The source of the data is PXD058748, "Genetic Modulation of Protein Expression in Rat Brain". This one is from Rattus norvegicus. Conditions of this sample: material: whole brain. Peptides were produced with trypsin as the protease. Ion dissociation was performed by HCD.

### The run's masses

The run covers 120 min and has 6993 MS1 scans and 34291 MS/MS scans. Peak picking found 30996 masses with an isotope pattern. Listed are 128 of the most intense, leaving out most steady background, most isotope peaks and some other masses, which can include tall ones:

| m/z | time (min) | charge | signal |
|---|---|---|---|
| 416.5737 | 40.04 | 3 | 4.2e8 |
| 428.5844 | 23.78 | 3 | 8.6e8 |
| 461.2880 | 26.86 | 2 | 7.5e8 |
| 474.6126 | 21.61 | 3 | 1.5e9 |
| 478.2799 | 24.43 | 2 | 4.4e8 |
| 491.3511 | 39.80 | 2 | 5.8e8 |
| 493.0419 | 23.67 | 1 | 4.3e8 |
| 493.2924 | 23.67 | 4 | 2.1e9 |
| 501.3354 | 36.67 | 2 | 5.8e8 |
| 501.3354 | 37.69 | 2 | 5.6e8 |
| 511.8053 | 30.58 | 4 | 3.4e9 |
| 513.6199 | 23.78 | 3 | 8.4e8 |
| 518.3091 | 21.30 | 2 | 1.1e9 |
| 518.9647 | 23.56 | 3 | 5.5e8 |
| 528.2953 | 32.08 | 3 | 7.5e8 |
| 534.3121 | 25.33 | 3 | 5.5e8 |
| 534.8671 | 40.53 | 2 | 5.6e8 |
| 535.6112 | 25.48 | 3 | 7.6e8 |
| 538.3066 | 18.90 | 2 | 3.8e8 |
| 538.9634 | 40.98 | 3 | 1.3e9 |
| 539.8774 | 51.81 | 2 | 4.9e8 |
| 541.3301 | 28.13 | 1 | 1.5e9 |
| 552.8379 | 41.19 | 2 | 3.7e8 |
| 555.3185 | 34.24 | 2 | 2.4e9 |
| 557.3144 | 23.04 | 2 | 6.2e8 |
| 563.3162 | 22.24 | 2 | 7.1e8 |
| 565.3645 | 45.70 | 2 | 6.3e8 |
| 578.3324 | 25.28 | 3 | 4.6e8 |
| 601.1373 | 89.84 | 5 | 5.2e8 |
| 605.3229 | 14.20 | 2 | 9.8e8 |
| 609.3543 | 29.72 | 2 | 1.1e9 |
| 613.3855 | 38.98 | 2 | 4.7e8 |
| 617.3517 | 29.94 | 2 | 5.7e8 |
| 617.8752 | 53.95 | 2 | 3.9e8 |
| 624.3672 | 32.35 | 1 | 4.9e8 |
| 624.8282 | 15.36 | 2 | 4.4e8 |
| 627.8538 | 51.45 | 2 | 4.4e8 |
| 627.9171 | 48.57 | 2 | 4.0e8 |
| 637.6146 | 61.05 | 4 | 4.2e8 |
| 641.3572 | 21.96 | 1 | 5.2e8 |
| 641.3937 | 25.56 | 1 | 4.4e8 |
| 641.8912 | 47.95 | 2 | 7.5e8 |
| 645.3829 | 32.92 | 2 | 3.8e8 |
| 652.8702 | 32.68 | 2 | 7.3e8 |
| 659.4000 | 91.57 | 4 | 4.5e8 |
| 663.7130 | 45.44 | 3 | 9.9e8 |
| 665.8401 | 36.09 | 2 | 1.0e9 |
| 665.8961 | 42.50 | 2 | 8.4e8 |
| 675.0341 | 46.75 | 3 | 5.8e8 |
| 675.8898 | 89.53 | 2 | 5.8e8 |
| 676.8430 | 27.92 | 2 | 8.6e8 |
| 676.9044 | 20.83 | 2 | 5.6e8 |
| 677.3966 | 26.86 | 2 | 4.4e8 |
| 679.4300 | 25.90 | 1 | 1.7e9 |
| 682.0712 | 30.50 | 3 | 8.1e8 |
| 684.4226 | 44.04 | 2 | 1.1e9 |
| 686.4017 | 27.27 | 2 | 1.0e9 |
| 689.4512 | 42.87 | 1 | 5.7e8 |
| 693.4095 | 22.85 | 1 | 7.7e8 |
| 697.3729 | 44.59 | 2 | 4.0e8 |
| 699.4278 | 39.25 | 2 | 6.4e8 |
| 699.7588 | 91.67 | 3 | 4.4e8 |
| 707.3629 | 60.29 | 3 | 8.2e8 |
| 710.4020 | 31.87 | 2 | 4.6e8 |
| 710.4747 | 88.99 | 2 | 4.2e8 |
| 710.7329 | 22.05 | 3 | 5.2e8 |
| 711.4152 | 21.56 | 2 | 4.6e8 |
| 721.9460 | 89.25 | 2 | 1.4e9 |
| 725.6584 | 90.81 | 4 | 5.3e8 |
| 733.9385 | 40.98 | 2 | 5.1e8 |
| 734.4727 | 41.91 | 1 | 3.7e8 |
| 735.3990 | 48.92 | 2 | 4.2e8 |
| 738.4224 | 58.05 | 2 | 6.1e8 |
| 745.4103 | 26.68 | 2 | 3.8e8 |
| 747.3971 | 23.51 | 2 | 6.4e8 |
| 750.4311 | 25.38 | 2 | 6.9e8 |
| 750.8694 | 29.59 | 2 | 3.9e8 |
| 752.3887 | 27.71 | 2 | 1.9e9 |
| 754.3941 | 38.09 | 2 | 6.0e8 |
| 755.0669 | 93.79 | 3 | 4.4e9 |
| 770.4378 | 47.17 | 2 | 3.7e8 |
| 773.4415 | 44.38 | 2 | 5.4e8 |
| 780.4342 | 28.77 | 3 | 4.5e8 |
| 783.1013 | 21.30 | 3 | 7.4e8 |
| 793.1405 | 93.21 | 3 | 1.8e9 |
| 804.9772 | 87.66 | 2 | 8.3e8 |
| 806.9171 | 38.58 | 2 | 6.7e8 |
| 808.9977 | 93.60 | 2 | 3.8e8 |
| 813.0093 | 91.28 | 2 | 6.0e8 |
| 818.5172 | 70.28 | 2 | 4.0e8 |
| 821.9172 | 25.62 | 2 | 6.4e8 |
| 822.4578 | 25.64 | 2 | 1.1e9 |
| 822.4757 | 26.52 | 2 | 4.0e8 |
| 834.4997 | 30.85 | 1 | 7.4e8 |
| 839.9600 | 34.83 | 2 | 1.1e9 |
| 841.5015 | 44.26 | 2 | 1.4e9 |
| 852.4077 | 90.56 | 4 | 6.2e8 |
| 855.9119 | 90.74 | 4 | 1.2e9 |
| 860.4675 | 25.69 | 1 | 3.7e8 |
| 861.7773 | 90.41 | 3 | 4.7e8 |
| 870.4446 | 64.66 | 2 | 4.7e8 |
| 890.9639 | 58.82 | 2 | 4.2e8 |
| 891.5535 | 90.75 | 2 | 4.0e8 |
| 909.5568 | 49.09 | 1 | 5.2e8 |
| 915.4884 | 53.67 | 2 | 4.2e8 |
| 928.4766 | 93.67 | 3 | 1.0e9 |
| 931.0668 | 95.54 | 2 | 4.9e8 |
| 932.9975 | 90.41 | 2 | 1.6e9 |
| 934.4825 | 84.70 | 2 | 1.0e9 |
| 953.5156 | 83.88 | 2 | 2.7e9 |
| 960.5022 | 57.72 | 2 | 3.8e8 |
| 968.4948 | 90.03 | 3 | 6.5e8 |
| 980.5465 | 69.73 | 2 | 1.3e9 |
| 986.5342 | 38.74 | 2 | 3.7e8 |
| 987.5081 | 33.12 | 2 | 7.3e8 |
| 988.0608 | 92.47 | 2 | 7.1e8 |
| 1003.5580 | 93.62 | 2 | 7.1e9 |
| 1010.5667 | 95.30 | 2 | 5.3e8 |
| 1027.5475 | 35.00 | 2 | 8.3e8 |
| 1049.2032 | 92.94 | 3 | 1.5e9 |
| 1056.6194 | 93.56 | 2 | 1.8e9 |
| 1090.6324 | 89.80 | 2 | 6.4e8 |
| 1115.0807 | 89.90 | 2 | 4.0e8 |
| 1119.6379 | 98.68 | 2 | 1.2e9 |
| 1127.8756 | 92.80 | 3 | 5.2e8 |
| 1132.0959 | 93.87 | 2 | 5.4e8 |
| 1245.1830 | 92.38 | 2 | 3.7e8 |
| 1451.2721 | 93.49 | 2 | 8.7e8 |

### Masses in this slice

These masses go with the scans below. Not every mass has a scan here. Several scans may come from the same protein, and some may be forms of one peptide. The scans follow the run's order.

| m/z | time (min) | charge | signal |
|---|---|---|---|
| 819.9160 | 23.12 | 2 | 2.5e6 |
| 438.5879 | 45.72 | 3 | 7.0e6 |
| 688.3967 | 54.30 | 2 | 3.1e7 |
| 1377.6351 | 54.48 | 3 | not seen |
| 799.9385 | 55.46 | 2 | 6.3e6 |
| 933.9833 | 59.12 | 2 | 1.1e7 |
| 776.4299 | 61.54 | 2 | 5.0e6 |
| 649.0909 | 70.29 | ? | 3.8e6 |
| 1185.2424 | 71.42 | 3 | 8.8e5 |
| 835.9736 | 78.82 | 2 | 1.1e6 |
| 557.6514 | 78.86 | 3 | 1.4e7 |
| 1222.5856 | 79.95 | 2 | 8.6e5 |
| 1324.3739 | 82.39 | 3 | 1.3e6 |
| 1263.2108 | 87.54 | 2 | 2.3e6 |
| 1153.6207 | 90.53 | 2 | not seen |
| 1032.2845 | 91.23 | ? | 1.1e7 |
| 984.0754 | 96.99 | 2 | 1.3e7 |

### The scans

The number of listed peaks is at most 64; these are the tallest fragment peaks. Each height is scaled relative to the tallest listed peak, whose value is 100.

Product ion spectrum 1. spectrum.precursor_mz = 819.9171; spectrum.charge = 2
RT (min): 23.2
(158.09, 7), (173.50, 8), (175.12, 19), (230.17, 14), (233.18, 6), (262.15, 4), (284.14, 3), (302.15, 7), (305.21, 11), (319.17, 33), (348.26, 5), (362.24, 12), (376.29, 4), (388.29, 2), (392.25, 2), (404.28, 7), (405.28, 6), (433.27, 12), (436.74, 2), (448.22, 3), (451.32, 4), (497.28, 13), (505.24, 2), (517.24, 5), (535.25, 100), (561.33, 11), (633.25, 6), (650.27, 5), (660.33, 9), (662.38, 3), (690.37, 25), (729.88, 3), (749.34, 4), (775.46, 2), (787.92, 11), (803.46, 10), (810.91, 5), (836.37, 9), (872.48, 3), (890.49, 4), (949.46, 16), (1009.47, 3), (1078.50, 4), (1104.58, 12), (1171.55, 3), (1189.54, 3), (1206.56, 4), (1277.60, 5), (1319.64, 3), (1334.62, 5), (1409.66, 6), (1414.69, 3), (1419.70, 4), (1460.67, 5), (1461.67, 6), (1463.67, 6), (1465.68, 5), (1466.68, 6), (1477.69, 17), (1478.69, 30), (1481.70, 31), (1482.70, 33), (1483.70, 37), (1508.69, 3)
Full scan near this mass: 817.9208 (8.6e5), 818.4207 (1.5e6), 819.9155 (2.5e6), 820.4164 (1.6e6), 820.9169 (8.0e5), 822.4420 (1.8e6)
Candidates:
1. [TMTpro]-GAQEISVDSEGSR (prob. 99%)
From: Biorientation of chromosomes in cell division 1-like 1 (Bod1l1, M0RC54)
Peak assignments:
  535.25 y5
  319.17 y3
  690.37 b4
  175.12 y1
  949.46 y9
  362.24 b1
  433.27 b2
  1104.58 b8
  561.33 b3
  305.21 whole tag
  803.46 b5
  836.37 y8
  302.15 y3-17
  158.09 y1-17
  633.25 y6-17
  405.28 a2
  650.27 y6
  810.91 precursor-18^2
  1277.60 y12
  517.24 y5-18
  1206.56 y11
  1078.50 y10
  262.15 y2
  749.34 y7
  890.49 b6
  872.48 b6-18
  662.38 a4
  1189.54 y11-17
  448.22 y4
  775.46 a5

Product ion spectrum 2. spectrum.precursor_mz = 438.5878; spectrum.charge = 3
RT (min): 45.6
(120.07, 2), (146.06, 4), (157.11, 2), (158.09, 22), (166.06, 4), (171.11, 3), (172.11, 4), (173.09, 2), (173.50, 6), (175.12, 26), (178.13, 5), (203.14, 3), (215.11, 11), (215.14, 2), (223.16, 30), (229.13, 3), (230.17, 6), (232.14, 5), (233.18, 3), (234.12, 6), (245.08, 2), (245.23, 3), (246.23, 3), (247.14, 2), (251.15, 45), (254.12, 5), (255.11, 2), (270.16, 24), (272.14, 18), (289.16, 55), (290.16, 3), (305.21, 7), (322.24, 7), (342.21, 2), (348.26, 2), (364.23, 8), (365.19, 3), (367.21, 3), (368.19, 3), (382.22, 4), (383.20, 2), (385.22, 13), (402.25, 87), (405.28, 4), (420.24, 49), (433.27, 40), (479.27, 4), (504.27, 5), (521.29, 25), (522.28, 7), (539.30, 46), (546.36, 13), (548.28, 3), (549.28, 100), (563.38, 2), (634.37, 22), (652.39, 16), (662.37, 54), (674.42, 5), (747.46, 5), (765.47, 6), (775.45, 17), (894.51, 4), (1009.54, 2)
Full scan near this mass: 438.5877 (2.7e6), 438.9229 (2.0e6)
Candidates:
1. [TMTpro]-DELLHLGGR (prob. 99%)
From: SKI3 subunit of superkiller complex (Skic3, D3ZL50)
Peak assignments:
  549.28 b2
  402.25 y4
  289.16 y3
  662.37 b3
  420.24 b1
  539.30 y5
  251.15 LH internal
  223.16 LH-28 internal
  175.12 y1
  521.29 a2
  270.16 y5^2
  158.09 y1-17
  634.37 a3
  272.14 y3-17
  775.45 b4
  652.39 y6
  385.22 y4-17
  215.11 y2-17
  364.23 LLH internal
  305.21 whole tag
  522.28 y5-17
  765.47 y7
  747.46 a4
  232.14 y2
  894.51 y8
  171.11 LG internal
  365.19 HLGG internal
  157.11 y1-18

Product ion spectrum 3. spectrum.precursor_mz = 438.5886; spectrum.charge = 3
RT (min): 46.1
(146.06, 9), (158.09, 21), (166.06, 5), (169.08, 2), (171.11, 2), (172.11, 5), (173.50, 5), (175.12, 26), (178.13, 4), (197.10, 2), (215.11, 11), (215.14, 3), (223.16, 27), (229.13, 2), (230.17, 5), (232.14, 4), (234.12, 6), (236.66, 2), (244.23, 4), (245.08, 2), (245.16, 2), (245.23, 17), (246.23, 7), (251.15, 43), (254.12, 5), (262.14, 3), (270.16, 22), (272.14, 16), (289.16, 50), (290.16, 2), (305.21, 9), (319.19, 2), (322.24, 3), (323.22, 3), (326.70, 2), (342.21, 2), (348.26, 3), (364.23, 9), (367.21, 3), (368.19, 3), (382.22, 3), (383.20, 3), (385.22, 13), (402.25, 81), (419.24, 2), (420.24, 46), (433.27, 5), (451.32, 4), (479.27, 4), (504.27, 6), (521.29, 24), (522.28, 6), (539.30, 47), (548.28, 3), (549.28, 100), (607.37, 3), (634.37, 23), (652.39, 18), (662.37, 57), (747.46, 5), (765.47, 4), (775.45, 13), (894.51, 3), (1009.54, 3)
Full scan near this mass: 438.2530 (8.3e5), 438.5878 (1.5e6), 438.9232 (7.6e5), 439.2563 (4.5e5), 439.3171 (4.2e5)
Same precursor as scan 2 and at about the same time. Recurring here: that scan's y2, y3, y4, y5, y5^2, y6, y7 and y8.
Candidates:
1. [TMTpro]-DELLHLGGR (prob. 99%)
From: SKI3 subunit of superkiller complex (Skic3, D3ZL50)
Peak assignments:
  549.28 b2
  402.25 y4
  662.37 b3
  289.16 y3
  539.30 y5
  420.24 b1
  251.15 LH internal
  223.16 LH-28 internal
  175.12 y1
  521.29 a2
  634.37 a3
  270.16 y5^2
  158.09 y1-17
  652.39 y6
  272.14 y3-17
  385.22 y4-17
  775.45 b4
  215.11 y2-17
  305.21 whole tag
  364.23 LLH internal
  522.28 y5-17
  747.46 a4
  765.47 y7
  232.14 y2
  894.51 y8
  326.70 y6^2
  171.11 LG internal

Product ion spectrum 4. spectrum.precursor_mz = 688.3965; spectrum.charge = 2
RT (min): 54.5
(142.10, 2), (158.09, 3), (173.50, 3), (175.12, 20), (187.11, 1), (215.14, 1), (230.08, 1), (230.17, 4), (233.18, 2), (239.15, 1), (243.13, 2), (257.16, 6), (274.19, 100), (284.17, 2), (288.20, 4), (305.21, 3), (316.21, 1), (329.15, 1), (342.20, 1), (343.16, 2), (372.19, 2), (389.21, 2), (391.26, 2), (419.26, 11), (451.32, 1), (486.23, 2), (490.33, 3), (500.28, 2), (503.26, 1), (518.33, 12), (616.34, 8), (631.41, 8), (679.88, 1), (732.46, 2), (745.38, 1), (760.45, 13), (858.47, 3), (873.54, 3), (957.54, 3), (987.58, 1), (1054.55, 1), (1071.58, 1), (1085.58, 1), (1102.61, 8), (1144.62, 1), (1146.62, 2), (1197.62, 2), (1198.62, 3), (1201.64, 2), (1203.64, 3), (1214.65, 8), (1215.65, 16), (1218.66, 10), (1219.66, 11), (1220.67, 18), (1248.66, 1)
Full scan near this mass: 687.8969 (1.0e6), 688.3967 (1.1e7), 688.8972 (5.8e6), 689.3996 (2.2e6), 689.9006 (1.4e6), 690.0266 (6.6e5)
Candidates:
1. [TMTpro]-NVLELNDVR (prob. 99%)
From: protein-tyrosine-phosphatase (Ptprd, A0ABK0L429)
Peak assignments:
  274.19 y2
  175.12 y1
  760.45 b4
  518.33 b2
  419.26 b1
  1102.61 b7
  631.41 b3
  616.34 y5
  257.16 y2-17
  490.33 a2
  858.47 y7
  158.09 y1-17
  305.21 whole tag
  873.54 b5
  957.54 y8
  343.16 LND internal
  486.23 y4-17
  732.46 a4
  391.26 a1
  243.13 LE internal
  389.21 y3
  372.19 y3-17
  503.26 y4
  745.38 y6
  679.88 precursor-17^2
  1085.58 b7-17
  329.15 NDV internal
  230.08 ND internal
  987.58 b6
  215.14 LE-28 internal
  342.20 VLE internal

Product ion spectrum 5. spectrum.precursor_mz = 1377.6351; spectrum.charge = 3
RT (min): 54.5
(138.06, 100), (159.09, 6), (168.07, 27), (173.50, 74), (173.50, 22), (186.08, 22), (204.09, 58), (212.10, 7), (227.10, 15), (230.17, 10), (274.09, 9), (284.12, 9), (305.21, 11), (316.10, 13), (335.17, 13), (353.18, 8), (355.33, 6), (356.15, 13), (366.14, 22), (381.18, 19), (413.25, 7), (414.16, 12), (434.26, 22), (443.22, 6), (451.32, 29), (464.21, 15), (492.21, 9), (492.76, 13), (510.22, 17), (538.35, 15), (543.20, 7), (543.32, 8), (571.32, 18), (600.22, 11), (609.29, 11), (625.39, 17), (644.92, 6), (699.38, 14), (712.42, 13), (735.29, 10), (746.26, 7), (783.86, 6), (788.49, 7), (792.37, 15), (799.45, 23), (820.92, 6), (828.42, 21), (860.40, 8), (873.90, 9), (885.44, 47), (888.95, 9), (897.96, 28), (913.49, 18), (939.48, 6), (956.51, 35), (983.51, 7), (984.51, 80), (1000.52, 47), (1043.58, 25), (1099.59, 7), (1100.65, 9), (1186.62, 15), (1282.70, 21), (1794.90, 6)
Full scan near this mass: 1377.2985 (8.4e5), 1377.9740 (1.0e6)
Candidates:
1. [TMTpro]-EHQEGVPNSDEGYWDSTTPGPEEVSVSNSSSSK[TMTpro] (prob. 90%)
From: APC membrane recruitment protein 2 (Amer2, A0A0G2JWK6)
Peak assignments:
  984.51 b6
  1000.52 y7
  885.44 b5
  956.51 a6
  451.32 y1
  897.96 y15^2
  799.45 y5
  434.26 b1
  828.42 b4
  381.18 PGPE internal
  571.32 b2
  913.49 y6
  510.22 PGPEE internal
  625.39 y3
  538.35 y2
  227.10 PE internal
  1186.62 y9
  792.37 b12^2
  699.38 b3
  712.42 y4
  492.76 b6^2
  356.15 PEE internal
  414.16 PNSD internal
  305.21 whole tag
  609.29 PGPEEV internal
  600.22 PNSDEG internal
  888.95 y15-18^2
  284.12 GPE internal
  873.90 b13^2
  543.32 a2
  353.18 TPGP internal
  1099.59 y8
  212.10 PN internal
  543.20 PNSDE internal
  783.86 b12-17^2
  1794.90 y15
  443.22 b5^2
  939.48 y16-18^2
  820.92 y13^2
  159.09 immonium W

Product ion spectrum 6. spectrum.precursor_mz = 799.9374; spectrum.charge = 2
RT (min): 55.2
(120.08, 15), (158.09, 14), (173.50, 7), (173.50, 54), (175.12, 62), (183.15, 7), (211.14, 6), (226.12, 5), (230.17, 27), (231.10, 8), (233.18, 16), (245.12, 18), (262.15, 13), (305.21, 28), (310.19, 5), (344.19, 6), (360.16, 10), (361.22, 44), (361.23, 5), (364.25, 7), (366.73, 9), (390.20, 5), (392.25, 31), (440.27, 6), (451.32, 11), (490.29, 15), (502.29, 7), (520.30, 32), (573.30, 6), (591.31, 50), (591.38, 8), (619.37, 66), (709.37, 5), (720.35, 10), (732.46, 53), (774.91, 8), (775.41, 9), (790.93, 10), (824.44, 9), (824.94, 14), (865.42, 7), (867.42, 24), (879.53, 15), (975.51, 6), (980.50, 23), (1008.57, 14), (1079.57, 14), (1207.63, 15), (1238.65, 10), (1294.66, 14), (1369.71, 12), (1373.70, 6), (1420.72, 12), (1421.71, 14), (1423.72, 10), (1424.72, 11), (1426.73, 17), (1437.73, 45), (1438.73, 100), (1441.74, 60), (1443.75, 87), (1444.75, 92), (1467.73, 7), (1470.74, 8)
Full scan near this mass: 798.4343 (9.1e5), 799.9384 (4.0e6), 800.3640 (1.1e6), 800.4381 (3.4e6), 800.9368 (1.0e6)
Candidates:
1. [TMTpro]-SQVLFETEVSR (prob. 99%)
From: Heat shock 70 kDa protein 13 (Hspa13, O35162)
Peak assignments:
  619.37 b3
  175.12 y1
  732.46 b4
  591.31 y5
  361.22 y3
  520.30 b2
  392.25 b1
  305.21 whole tag
  867.42 y7
  980.50 y8
  245.12 y2-17
  120.08 immonium F
  1207.63 y10
  879.53 b5
  1008.57 b6
  1079.57 y9
  158.09 y1-17
  262.15 y2
  790.93 precursor-18^2
  720.35 y6
  1238.65 b8
  231.10 ET internal
  591.38 a3
  364.25 a1
  502.29 b2-18
  573.30 y5-18
  344.19 y3-17
  390.20 LFE internal

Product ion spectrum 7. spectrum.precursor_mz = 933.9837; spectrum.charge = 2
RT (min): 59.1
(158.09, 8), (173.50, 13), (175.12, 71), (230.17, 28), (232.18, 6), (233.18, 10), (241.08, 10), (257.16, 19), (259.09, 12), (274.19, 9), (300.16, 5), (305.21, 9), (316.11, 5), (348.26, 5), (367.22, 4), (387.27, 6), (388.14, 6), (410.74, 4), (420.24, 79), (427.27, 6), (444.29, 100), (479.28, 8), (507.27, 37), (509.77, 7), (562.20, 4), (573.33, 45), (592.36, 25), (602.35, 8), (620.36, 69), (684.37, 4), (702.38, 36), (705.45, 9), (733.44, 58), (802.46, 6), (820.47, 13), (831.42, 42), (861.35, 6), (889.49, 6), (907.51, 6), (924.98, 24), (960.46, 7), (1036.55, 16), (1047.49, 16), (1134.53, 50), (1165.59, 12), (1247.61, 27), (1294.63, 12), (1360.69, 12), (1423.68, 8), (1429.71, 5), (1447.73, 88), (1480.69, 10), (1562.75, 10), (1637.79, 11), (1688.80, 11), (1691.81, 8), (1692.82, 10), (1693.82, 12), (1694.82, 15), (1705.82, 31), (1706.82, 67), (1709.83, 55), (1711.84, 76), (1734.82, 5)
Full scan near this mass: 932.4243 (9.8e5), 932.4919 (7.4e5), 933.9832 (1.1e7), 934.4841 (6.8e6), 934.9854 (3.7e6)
Candidates:
1. [TMTpro]-DSLISSEEEEGLVR (prob. 99%)
From: Metabotropic glutamate receptor 5 (Grm5, P31424)
Peak assignments:
  444.29 y4
  1447.73 y13
  420.24 b1
  175.12 y1
  620.36 b3
  733.44 b4
  1134.53 y10
  573.33 y5
  831.42 y7
  507.27 b2
  702.38 y6
  1247.61 y11
  592.36 a3
  924.98 precursor-18^2
  257.16 y2-17
  1036.55 b7
  1047.49 y9
  820.47 b5
  1165.59 b8
  259.09 EE internal
  1294.63 b9
  1360.69 y12
  1480.69 b11
  241.08 EE-18 internal
  705.45 a4
  274.19 y2
  305.21 whole tag
  158.09 y1-17
  1423.68 b10
  479.28 a2
  602.35 b3-18
  960.46 y8
  387.27 y3
  907.51 b6
  802.46 b5-18
  427.27 y4-17
  889.49 b6-18
  388.14 EEE internal
  1429.71 y13-18
  300.16 EGL internal
  316.11 EEG internal
  684.37 y6-18

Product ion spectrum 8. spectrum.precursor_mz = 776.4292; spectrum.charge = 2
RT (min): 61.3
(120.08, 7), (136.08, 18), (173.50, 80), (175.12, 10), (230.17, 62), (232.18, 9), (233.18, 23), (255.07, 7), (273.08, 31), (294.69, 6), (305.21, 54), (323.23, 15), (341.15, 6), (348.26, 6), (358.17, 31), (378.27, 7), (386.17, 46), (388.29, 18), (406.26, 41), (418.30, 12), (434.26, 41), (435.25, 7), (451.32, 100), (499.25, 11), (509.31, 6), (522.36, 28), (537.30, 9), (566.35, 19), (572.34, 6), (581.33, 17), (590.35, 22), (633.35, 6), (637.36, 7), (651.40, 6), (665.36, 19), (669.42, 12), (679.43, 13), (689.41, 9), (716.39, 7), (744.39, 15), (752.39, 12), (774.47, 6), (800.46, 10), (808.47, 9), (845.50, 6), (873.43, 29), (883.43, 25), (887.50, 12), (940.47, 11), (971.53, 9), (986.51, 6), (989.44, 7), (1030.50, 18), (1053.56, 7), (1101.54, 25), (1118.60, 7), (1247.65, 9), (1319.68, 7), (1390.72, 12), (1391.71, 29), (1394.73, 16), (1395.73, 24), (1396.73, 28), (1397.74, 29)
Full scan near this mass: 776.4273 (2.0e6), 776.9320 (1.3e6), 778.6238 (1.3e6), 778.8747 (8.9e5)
Candidates:
1. [TMTpro]-TMQSMFAK[TMTpro] (prob. 99%)
From: protein-tyrosine-phosphatase (Ptprd, A0ABK0L429)
Peak assignments:
  451.32 y1
  305.21 whole tag
  406.26 b1
  522.36 y2
  883.43 b5
  1101.54 b7
  665.36 b3
  1030.50 b6
  669.42 y3
  752.39 b4
  887.50 y5
  800.46 y4
  537.30 b2
  378.27 a1
  637.36 a3
  120.08 immonium F
  509.31 a2

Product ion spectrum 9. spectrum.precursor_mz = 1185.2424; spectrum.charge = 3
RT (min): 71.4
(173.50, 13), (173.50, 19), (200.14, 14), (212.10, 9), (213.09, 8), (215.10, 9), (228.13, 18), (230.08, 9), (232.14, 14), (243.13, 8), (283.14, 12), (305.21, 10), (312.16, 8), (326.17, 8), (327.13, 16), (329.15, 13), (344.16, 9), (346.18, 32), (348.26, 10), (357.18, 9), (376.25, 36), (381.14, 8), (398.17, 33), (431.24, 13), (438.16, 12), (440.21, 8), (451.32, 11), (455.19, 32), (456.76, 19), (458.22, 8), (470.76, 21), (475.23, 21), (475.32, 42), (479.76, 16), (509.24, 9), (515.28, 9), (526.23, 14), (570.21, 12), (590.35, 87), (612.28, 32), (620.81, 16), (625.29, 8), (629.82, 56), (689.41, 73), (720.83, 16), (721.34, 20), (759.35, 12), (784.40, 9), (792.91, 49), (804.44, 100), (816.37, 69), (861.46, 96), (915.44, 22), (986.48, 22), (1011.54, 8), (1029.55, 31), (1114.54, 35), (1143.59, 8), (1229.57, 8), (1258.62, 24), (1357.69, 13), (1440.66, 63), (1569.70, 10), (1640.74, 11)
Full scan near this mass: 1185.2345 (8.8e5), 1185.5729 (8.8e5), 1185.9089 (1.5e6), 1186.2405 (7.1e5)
Candidates:
1. [TMTpro]-AVDVDGPANDVNLETVAEPNDQAVGFHENGR (prob. 99%)
From: non-specific serine/threonine protein kinase (Slk, A6JHQ8)
Peak assignments:
  804.44 b5
  861.46 b6
  590.35 b3
  689.41 b4
  816.37 y7
  1440.66 y13
  475.32 b2
  376.25 b1
  1114.54 y10
  398.17 PAND internal
  455.19 PNDQ internal
  612.28 y5
  346.18 y3
  1029.55 b8
  1258.62 b10
  915.44 y8
  986.48 y9
  475.23 y4
  721.34 y13^2 iso1
  228.13 NL internal
  720.83 y13^2
  327.13 PND internal
  232.14 y2
  200.14 NL-28 internal
  526.23 PNDQA internal
  1357.69 b11
  329.15 NDV internal
  283.14 PAN internal
  759.35 y6
  1640.74 y15
  348.26 a1
  305.21 whole tag
  1569.70 y14
  357.18 NLE internal
  230.08 ND internal
  212.10 PN internal
  215.10 VD internal
  1011.54 b8-18
  1143.59 b9
  243.13 LE internal
  458.22 y8^2
  625.29 PNDQAV internal
  1229.57 y11

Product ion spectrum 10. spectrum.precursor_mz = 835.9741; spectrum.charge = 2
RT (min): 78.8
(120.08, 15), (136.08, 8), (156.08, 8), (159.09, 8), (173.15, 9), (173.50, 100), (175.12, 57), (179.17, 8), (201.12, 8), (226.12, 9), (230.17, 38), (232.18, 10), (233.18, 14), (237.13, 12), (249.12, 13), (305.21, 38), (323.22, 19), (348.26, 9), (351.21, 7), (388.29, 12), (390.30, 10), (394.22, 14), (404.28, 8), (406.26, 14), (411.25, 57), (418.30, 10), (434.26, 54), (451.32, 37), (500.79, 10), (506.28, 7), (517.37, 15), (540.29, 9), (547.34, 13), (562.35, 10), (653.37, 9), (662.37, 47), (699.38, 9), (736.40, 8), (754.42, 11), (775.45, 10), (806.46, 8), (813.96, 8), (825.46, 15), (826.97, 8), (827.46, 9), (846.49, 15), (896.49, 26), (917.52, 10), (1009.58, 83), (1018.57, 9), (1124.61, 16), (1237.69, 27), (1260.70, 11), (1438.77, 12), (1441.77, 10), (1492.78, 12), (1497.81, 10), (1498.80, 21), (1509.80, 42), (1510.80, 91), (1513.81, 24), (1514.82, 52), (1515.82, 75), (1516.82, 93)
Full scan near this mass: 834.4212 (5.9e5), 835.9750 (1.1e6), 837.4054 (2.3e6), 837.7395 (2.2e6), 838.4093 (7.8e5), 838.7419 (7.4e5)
Candidates:
1. [TMTpro]-EIDIAATLEHVR (prob. 99%)
From: Receptor-type tyrosine-protein phosphatase-like N (Ptprn, Q63259)
Peak assignments:
  1009.58 y9
  175.12 y1
  411.25 y3
  434.26 b1
  662.37 b3
  305.21 whole tag
  1237.69 y11
  896.49 y8
  1124.61 y10
  825.46 y7
  846.49 b5
  394.22 y3-17
  406.26 a1
  547.34 b2
  754.42 y6
  1260.70 b9
  775.45 b4
  917.52 b6
  827.46 precursor-17^2
  653.37 y5
  699.38 b10^2
  1018.57 b7
  540.29 y4
  826.97 precursor-18^2

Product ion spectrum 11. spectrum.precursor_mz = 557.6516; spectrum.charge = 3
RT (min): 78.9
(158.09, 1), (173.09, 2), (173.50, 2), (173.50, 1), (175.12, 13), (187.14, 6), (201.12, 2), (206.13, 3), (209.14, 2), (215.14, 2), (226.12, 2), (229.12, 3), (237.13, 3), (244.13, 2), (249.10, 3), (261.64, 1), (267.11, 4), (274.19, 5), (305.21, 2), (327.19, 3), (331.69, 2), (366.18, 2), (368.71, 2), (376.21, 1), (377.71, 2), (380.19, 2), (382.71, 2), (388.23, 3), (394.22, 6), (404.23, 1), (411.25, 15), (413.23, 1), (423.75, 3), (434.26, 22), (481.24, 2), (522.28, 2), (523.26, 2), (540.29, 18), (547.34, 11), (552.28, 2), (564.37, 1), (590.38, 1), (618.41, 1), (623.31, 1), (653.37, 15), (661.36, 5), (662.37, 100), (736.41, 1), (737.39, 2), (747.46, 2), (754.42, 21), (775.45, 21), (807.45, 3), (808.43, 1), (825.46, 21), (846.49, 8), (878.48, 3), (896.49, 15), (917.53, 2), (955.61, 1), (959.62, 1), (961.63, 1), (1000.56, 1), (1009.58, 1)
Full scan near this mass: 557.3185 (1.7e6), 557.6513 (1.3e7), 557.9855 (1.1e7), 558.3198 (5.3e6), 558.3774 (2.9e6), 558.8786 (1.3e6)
The same neutral mass as scan 10, at another charge and at about the same time. Recurring here: scan 10's y1, y3, y4, y5, y6, y7, y8 and y9.
Candidates:
1. [TMTpro]-EIDIAATLEHVR (prob. 99%)
From: Receptor-type tyrosine-protein phosphatase-like N (Ptprn, Q63259)
Peak assignments:
  662.37 b3
  434.26 b1
  825.46 y7
  775.45 b4
  754.42 y6
  540.29 y4
  896.49 y8
  411.25 y3
  653.37 y5
  175.12 y1
  547.34 b2
  846.49 b5
  394.22 y3-17
  187.14 TL-28 internal
  274.19 y2
  267.11 EH internal
  807.45 y7-18
  237.13 HV internal
  327.19 y5^2
  229.12 ID internal
  206.13 y3^2
  249.10 EH-18 internal
  878.48 y8-18
  380.19 LEH internal
  747.46 a4
  201.12 ID-28 internal
  305.21 whole tag
  737.39 y6-17
  173.09 AT internal
  377.71 y6^2
  368.71 y6-18^2
  209.14 HV-28 internal
  226.12 AAT-18 internal
  481.24 TLEH internal
  523.26 y4-17
  215.14 TL internal
  522.28 y4-18
  244.13 AAT internal
  917.53 b6
  366.18 EHV internal
  1009.58 y9
  413.23 y7^2
  1000.56 b7-18
  808.43 y7-17
  404.23 y7-18^2
  736.41 y6-18
  261.64 y4-18^2
  158.09 y1-17

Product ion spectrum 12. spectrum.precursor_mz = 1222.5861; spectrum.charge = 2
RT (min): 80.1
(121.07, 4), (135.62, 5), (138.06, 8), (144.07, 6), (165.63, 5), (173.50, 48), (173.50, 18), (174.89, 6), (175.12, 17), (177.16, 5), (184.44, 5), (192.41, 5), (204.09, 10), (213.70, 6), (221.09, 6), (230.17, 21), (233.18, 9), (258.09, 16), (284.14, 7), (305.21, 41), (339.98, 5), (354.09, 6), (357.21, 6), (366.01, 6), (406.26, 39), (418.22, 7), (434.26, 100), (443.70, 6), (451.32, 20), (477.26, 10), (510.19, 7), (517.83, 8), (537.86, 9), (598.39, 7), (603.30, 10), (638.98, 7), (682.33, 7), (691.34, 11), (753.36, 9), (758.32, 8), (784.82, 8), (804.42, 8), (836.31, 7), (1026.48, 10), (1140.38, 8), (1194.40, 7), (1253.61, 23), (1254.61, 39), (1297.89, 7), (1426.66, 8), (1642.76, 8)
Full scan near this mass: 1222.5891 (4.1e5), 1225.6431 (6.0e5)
Candidates:
1. [TMTpro]-EPC[Carbamidomethyl]LSQGDGAVLC[Carbamidomethyl]ATYGWR (prob. 99%)
From: Thrombospondin type-1 domain-containing protein 7A (Thsd7a, F1MA97)
Peak assignments:
  434.26 b1
  305.21 whole tag
  406.26 a1
  1253.61 y11
  175.12 y1
  691.34 b3
  1026.48 y8
  753.36 y6
  804.42 b4
  682.33 y5
  418.22 y3

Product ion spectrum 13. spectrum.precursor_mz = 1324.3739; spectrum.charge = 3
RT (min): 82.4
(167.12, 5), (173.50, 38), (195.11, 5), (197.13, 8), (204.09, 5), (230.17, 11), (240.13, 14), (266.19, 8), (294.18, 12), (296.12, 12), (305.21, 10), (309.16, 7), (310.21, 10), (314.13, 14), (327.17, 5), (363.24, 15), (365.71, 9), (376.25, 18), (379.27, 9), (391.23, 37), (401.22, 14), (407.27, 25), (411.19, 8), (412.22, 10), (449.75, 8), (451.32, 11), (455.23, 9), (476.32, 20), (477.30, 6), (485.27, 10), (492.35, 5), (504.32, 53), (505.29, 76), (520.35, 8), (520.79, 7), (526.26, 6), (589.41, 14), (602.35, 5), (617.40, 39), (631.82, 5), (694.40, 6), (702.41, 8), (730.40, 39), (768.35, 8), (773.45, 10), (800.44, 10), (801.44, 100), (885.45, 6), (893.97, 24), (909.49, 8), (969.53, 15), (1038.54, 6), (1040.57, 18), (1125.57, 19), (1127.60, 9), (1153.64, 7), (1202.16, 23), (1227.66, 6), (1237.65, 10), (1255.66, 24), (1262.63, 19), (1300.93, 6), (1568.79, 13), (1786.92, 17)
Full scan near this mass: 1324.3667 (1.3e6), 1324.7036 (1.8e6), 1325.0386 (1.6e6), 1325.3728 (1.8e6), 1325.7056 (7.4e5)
Candidates:
1. [TMTpro]-AEPQAPAASQPSEPPPVLIPSINIHSENTENK[TMTpro] (prob. 99%)
From: non-specific serine/threonine protein kinase (Slk, A6JHQ8)
Peak assignments:
  801.44 b5
  505.29 b2
  504.32 PPPVL internal
  730.40 b4
  617.40 PPPVLI internal
  391.23 PPPV internal
  407.27 PPVL internal
  1255.66 b10
  893.97 y13^2
  1202.16 y19^2
  1262.63 y8
  1125.57 y7
  1040.57 b8
  376.25 b1
  1786.92 y13
  969.53 b7
  314.13 PSE internal
  240.13 APA internal
  1568.79 b13
  294.18 PPV internal
  296.12 PSE-18 internal
  451.32 y1
  305.21 whole tag
  773.45 a5
  310.21 PVL internal
  1237.65 b10-18
  412.22 PSIN internal
  455.23 PAASQ internal
  1127.60 b9
  411.19 PSEP internal
  909.49 y5
  520.35 PPVLI internal
  702.41 a4
  197.13 PV internal
  1153.64 y18^2
  694.40 y3
  477.30 a2
  885.45 y13-17^2
  1227.66 a10
  1038.54 y6
  195.11 PP internal
  602.35 b3
  167.12 PP-28 internal
  327.17 PAAS internal
  631.82 y8^2

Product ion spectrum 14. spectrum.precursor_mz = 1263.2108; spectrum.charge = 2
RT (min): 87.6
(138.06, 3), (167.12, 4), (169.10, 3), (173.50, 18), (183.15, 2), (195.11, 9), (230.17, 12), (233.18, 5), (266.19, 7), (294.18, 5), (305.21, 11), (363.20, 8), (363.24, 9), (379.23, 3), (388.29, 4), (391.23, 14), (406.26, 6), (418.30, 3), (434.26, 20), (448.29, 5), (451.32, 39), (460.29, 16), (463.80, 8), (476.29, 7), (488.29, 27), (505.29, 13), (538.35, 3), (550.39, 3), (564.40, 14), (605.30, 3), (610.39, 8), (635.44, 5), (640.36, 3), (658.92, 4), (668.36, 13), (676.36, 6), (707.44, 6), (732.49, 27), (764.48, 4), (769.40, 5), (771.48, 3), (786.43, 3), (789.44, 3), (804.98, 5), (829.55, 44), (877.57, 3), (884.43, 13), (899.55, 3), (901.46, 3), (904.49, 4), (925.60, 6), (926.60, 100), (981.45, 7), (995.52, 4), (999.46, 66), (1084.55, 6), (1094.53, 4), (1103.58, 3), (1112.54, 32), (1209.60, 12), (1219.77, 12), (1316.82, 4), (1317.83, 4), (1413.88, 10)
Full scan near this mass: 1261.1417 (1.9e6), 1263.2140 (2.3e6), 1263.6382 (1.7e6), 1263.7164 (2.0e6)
Candidates:
1. [TMTpro]-EAYTDDLPPPPVPPPAIK[TMTpro] (prob. 99%)
From: Roundabout homolog 1 (Robo1, O55005)
Peak assignments:
  926.60 y6
  999.46 b6
  829.55 y5
  451.32 y1
  1112.54 b7
  488.29 PPPPV internal
  732.49 y4
  434.26 b1
  391.23 PPPV internal
  564.40 y2
  668.36 b3
  884.43 b5
  505.29 b2
  1219.77 y9
  1209.60 b8
  305.21 whole tag
  1413.88 y11
  195.11 PP internal
  610.39 y9^2
  363.20 PPPA internal
  476.29 PPPAI internal
  981.45 b6-18
  1084.55 a7
  406.26 a1
  707.44 y11^2
  294.18 PPV internal
  635.44 y3
  769.40 b4
  1094.53 b7-18
  1317.83 y10 iso1
  167.12 PP-28 internal
  1316.82 y10
  658.92 y10^2
  640.36 a3
  169.10 PA internal
  379.23 PPAI internal

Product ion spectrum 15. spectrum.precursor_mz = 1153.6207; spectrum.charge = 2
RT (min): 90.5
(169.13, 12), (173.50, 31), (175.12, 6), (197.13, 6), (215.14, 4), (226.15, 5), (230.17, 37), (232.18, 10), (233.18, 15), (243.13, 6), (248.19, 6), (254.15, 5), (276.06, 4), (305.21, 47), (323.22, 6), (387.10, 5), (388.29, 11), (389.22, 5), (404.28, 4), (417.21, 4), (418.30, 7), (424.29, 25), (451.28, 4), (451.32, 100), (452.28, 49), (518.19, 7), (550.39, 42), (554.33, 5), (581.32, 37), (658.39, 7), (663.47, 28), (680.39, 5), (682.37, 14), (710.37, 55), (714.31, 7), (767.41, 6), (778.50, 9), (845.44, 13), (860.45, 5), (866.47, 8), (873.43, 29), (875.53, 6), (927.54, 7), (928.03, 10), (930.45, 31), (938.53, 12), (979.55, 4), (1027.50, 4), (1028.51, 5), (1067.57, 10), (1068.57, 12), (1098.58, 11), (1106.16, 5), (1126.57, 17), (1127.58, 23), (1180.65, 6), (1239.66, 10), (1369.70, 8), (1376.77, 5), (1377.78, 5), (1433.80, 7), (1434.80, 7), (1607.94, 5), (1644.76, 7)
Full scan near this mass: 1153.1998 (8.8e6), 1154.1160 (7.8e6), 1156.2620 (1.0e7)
Candidates:
1. [TMTpro]-FEEYGPVIEC[Carbamidomethyl]DIVK[TMTpro] (prob. 90%)
From: RNA-binding protein 4B (Rbm4b, Q64LC9)
Peak assignments:
  451.32 y1
  710.37 b3
  452.28 b1
  305.21 whole tag
  550.39 y2
  581.32 b2
  930.45 b5
  873.43 b4
  663.47 y3
  424.29 a1
  1127.58 b7 iso1
  1126.57 b7
  682.37 a3
  845.44 a4
  169.13 PV-28 internal
  938.53 y5
  1068.57 y6 iso1
  1098.58 a7
  1239.66 b8
  1067.57 y6
  778.50 y4
  518.19 IEC[Carbamidomethyl]D internal
  1434.80 y10 iso1
  714.31 PVIEC[Carbamidomethyl]D internal
  1433.80 y10
  197.13 PV internal
  243.13 IE internal
  1180.65 y7
  1028.51 b6 iso1
  254.15 GPV internal
  1377.78 y9 iso1
  1376.77 y9
  276.06 C[Carbamidomethyl]D internal
  215.14 IE-28 internal
  1027.50 b6
  417.21 YGPV internal

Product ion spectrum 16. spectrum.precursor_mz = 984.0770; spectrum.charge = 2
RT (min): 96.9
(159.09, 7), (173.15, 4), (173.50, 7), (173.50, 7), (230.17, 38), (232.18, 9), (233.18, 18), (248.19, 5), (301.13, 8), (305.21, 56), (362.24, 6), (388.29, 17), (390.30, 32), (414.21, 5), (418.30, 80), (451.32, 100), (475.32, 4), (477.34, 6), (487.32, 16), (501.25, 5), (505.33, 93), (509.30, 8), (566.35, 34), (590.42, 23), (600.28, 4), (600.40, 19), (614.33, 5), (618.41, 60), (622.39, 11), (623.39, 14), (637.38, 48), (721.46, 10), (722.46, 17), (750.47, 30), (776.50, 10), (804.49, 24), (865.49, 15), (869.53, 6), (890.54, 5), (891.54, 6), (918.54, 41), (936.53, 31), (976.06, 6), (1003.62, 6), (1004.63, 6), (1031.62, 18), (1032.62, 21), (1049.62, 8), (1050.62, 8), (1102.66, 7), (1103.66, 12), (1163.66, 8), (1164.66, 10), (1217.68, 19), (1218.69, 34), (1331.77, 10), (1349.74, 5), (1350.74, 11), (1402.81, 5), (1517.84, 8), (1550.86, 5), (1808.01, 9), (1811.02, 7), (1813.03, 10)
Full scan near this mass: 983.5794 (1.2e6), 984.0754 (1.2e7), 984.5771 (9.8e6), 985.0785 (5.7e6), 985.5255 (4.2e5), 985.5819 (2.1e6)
Candidates:
1. [TMTpro]-LSIWNIADIADK[TMTpro] (prob. 99%)
From: WD repeat-containing protein 7 (Wdr7, Q9ERH3)
Peak assignments:
  451.32 y1
  505.33 b2
  418.30 b1
  618.41 b3
  305.21 whole tag
  637.38 y3
  918.54 b5
  566.35 y2
  390.30 a1
  936.53 y6
  750.47 y4
  804.49 b4
  590.42 a3
  1032.62 b6 iso1
  600.40 b3-18
  1217.68 b8
  1031.62 b6
  487.32 b2-18
  865.49 y5
  776.50 a4
  1164.66 y8 iso1
  301.13 WN internal
  1163.66 y8
  1050.62 y7 iso1
  1049.62 y7
  1102.66 b7
  159.09 immonium W
  1004.63 a6 iso1
  477.34 a2
  891.54 a5 iso1
  1003.62 a6
  890.54 a5
  1349.74 y9
  501.25 SIWN internal
  414.21 IWN internal

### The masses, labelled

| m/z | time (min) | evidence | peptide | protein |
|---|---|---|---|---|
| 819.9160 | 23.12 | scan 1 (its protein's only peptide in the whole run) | [TMTpro]-GAQEISVDSEGSR | Bod1l1 (rests on one peptide) |
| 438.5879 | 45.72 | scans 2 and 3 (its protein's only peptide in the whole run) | [TMTpro]-DELLHLGGR | Skic3 (rests on one peptide) |
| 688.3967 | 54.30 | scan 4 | [TMTpro]-NVLELNDVR | Ptprd |
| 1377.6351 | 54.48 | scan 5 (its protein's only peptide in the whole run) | [TMTpro]-EHQEGVPNSDEGYWDSTTPGPEEVSVSNSSSSK[TMTpro] | Amer2 (rests on one peptide) |
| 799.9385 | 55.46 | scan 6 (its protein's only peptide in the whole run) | [TMTpro]-SQVLFETEVSR | Hspa13 (rests on one peptide) |
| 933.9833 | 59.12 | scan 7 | [TMTpro]-DSLISSEEEEGLVR | Grm5 |
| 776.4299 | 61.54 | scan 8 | [TMTpro]-TMQSMFAK[TMTpro] | Ptprd |
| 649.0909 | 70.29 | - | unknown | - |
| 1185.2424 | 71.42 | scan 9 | [TMTpro]-AVDVDGPANDVNLETVAEPNDQAVGFHENGR | Slk |
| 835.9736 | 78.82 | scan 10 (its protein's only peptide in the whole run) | [TMTpro]-EIDIAATLEHVR | Ptprn (rests on one peptide) |
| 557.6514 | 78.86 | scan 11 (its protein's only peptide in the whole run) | [TMTpro]-EIDIAATLEHVR | Ptprn (rests on one peptide) |
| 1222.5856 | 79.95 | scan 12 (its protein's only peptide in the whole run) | [TMTpro]-EPC[Carbamidomethyl]LSQGDGAVLC[Carbamidomethyl]ATYGWR | Thsd7a (rests on one peptide) |
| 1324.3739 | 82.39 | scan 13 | [TMTpro]-AEPQAPAASQPSEPPPVLIPSINIHSENTENK[TMTpro] | Slk |
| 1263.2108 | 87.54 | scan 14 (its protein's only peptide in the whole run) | [TMTpro]-EAYTDDLPPPPVPPPAIK[TMTpro] | Robo1 (rests on one peptide) |
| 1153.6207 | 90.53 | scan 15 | [TMTpro]-FEEYGPVIEC[Carbamidomethyl]DIVK[TMTpro] | Rbm4b |
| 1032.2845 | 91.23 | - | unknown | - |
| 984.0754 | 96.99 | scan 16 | [TMTpro]-LSIWNIADIADK[TMTpro] | Wdr7 |

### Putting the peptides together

- Scans 4 and 8: 2 peptides of protein-tyrosine-phosphatase (Ptprd, A0ABK0L429). These scans cover residues 284-292 and 601-608 of its 1512 residues.
- Scans 9 and 13: 2 peptides of non-specific serine/threonine protein kinase (Slk, A6JHQ8). These scans cover residues 393-423 and 691-722 of its 1234 residues.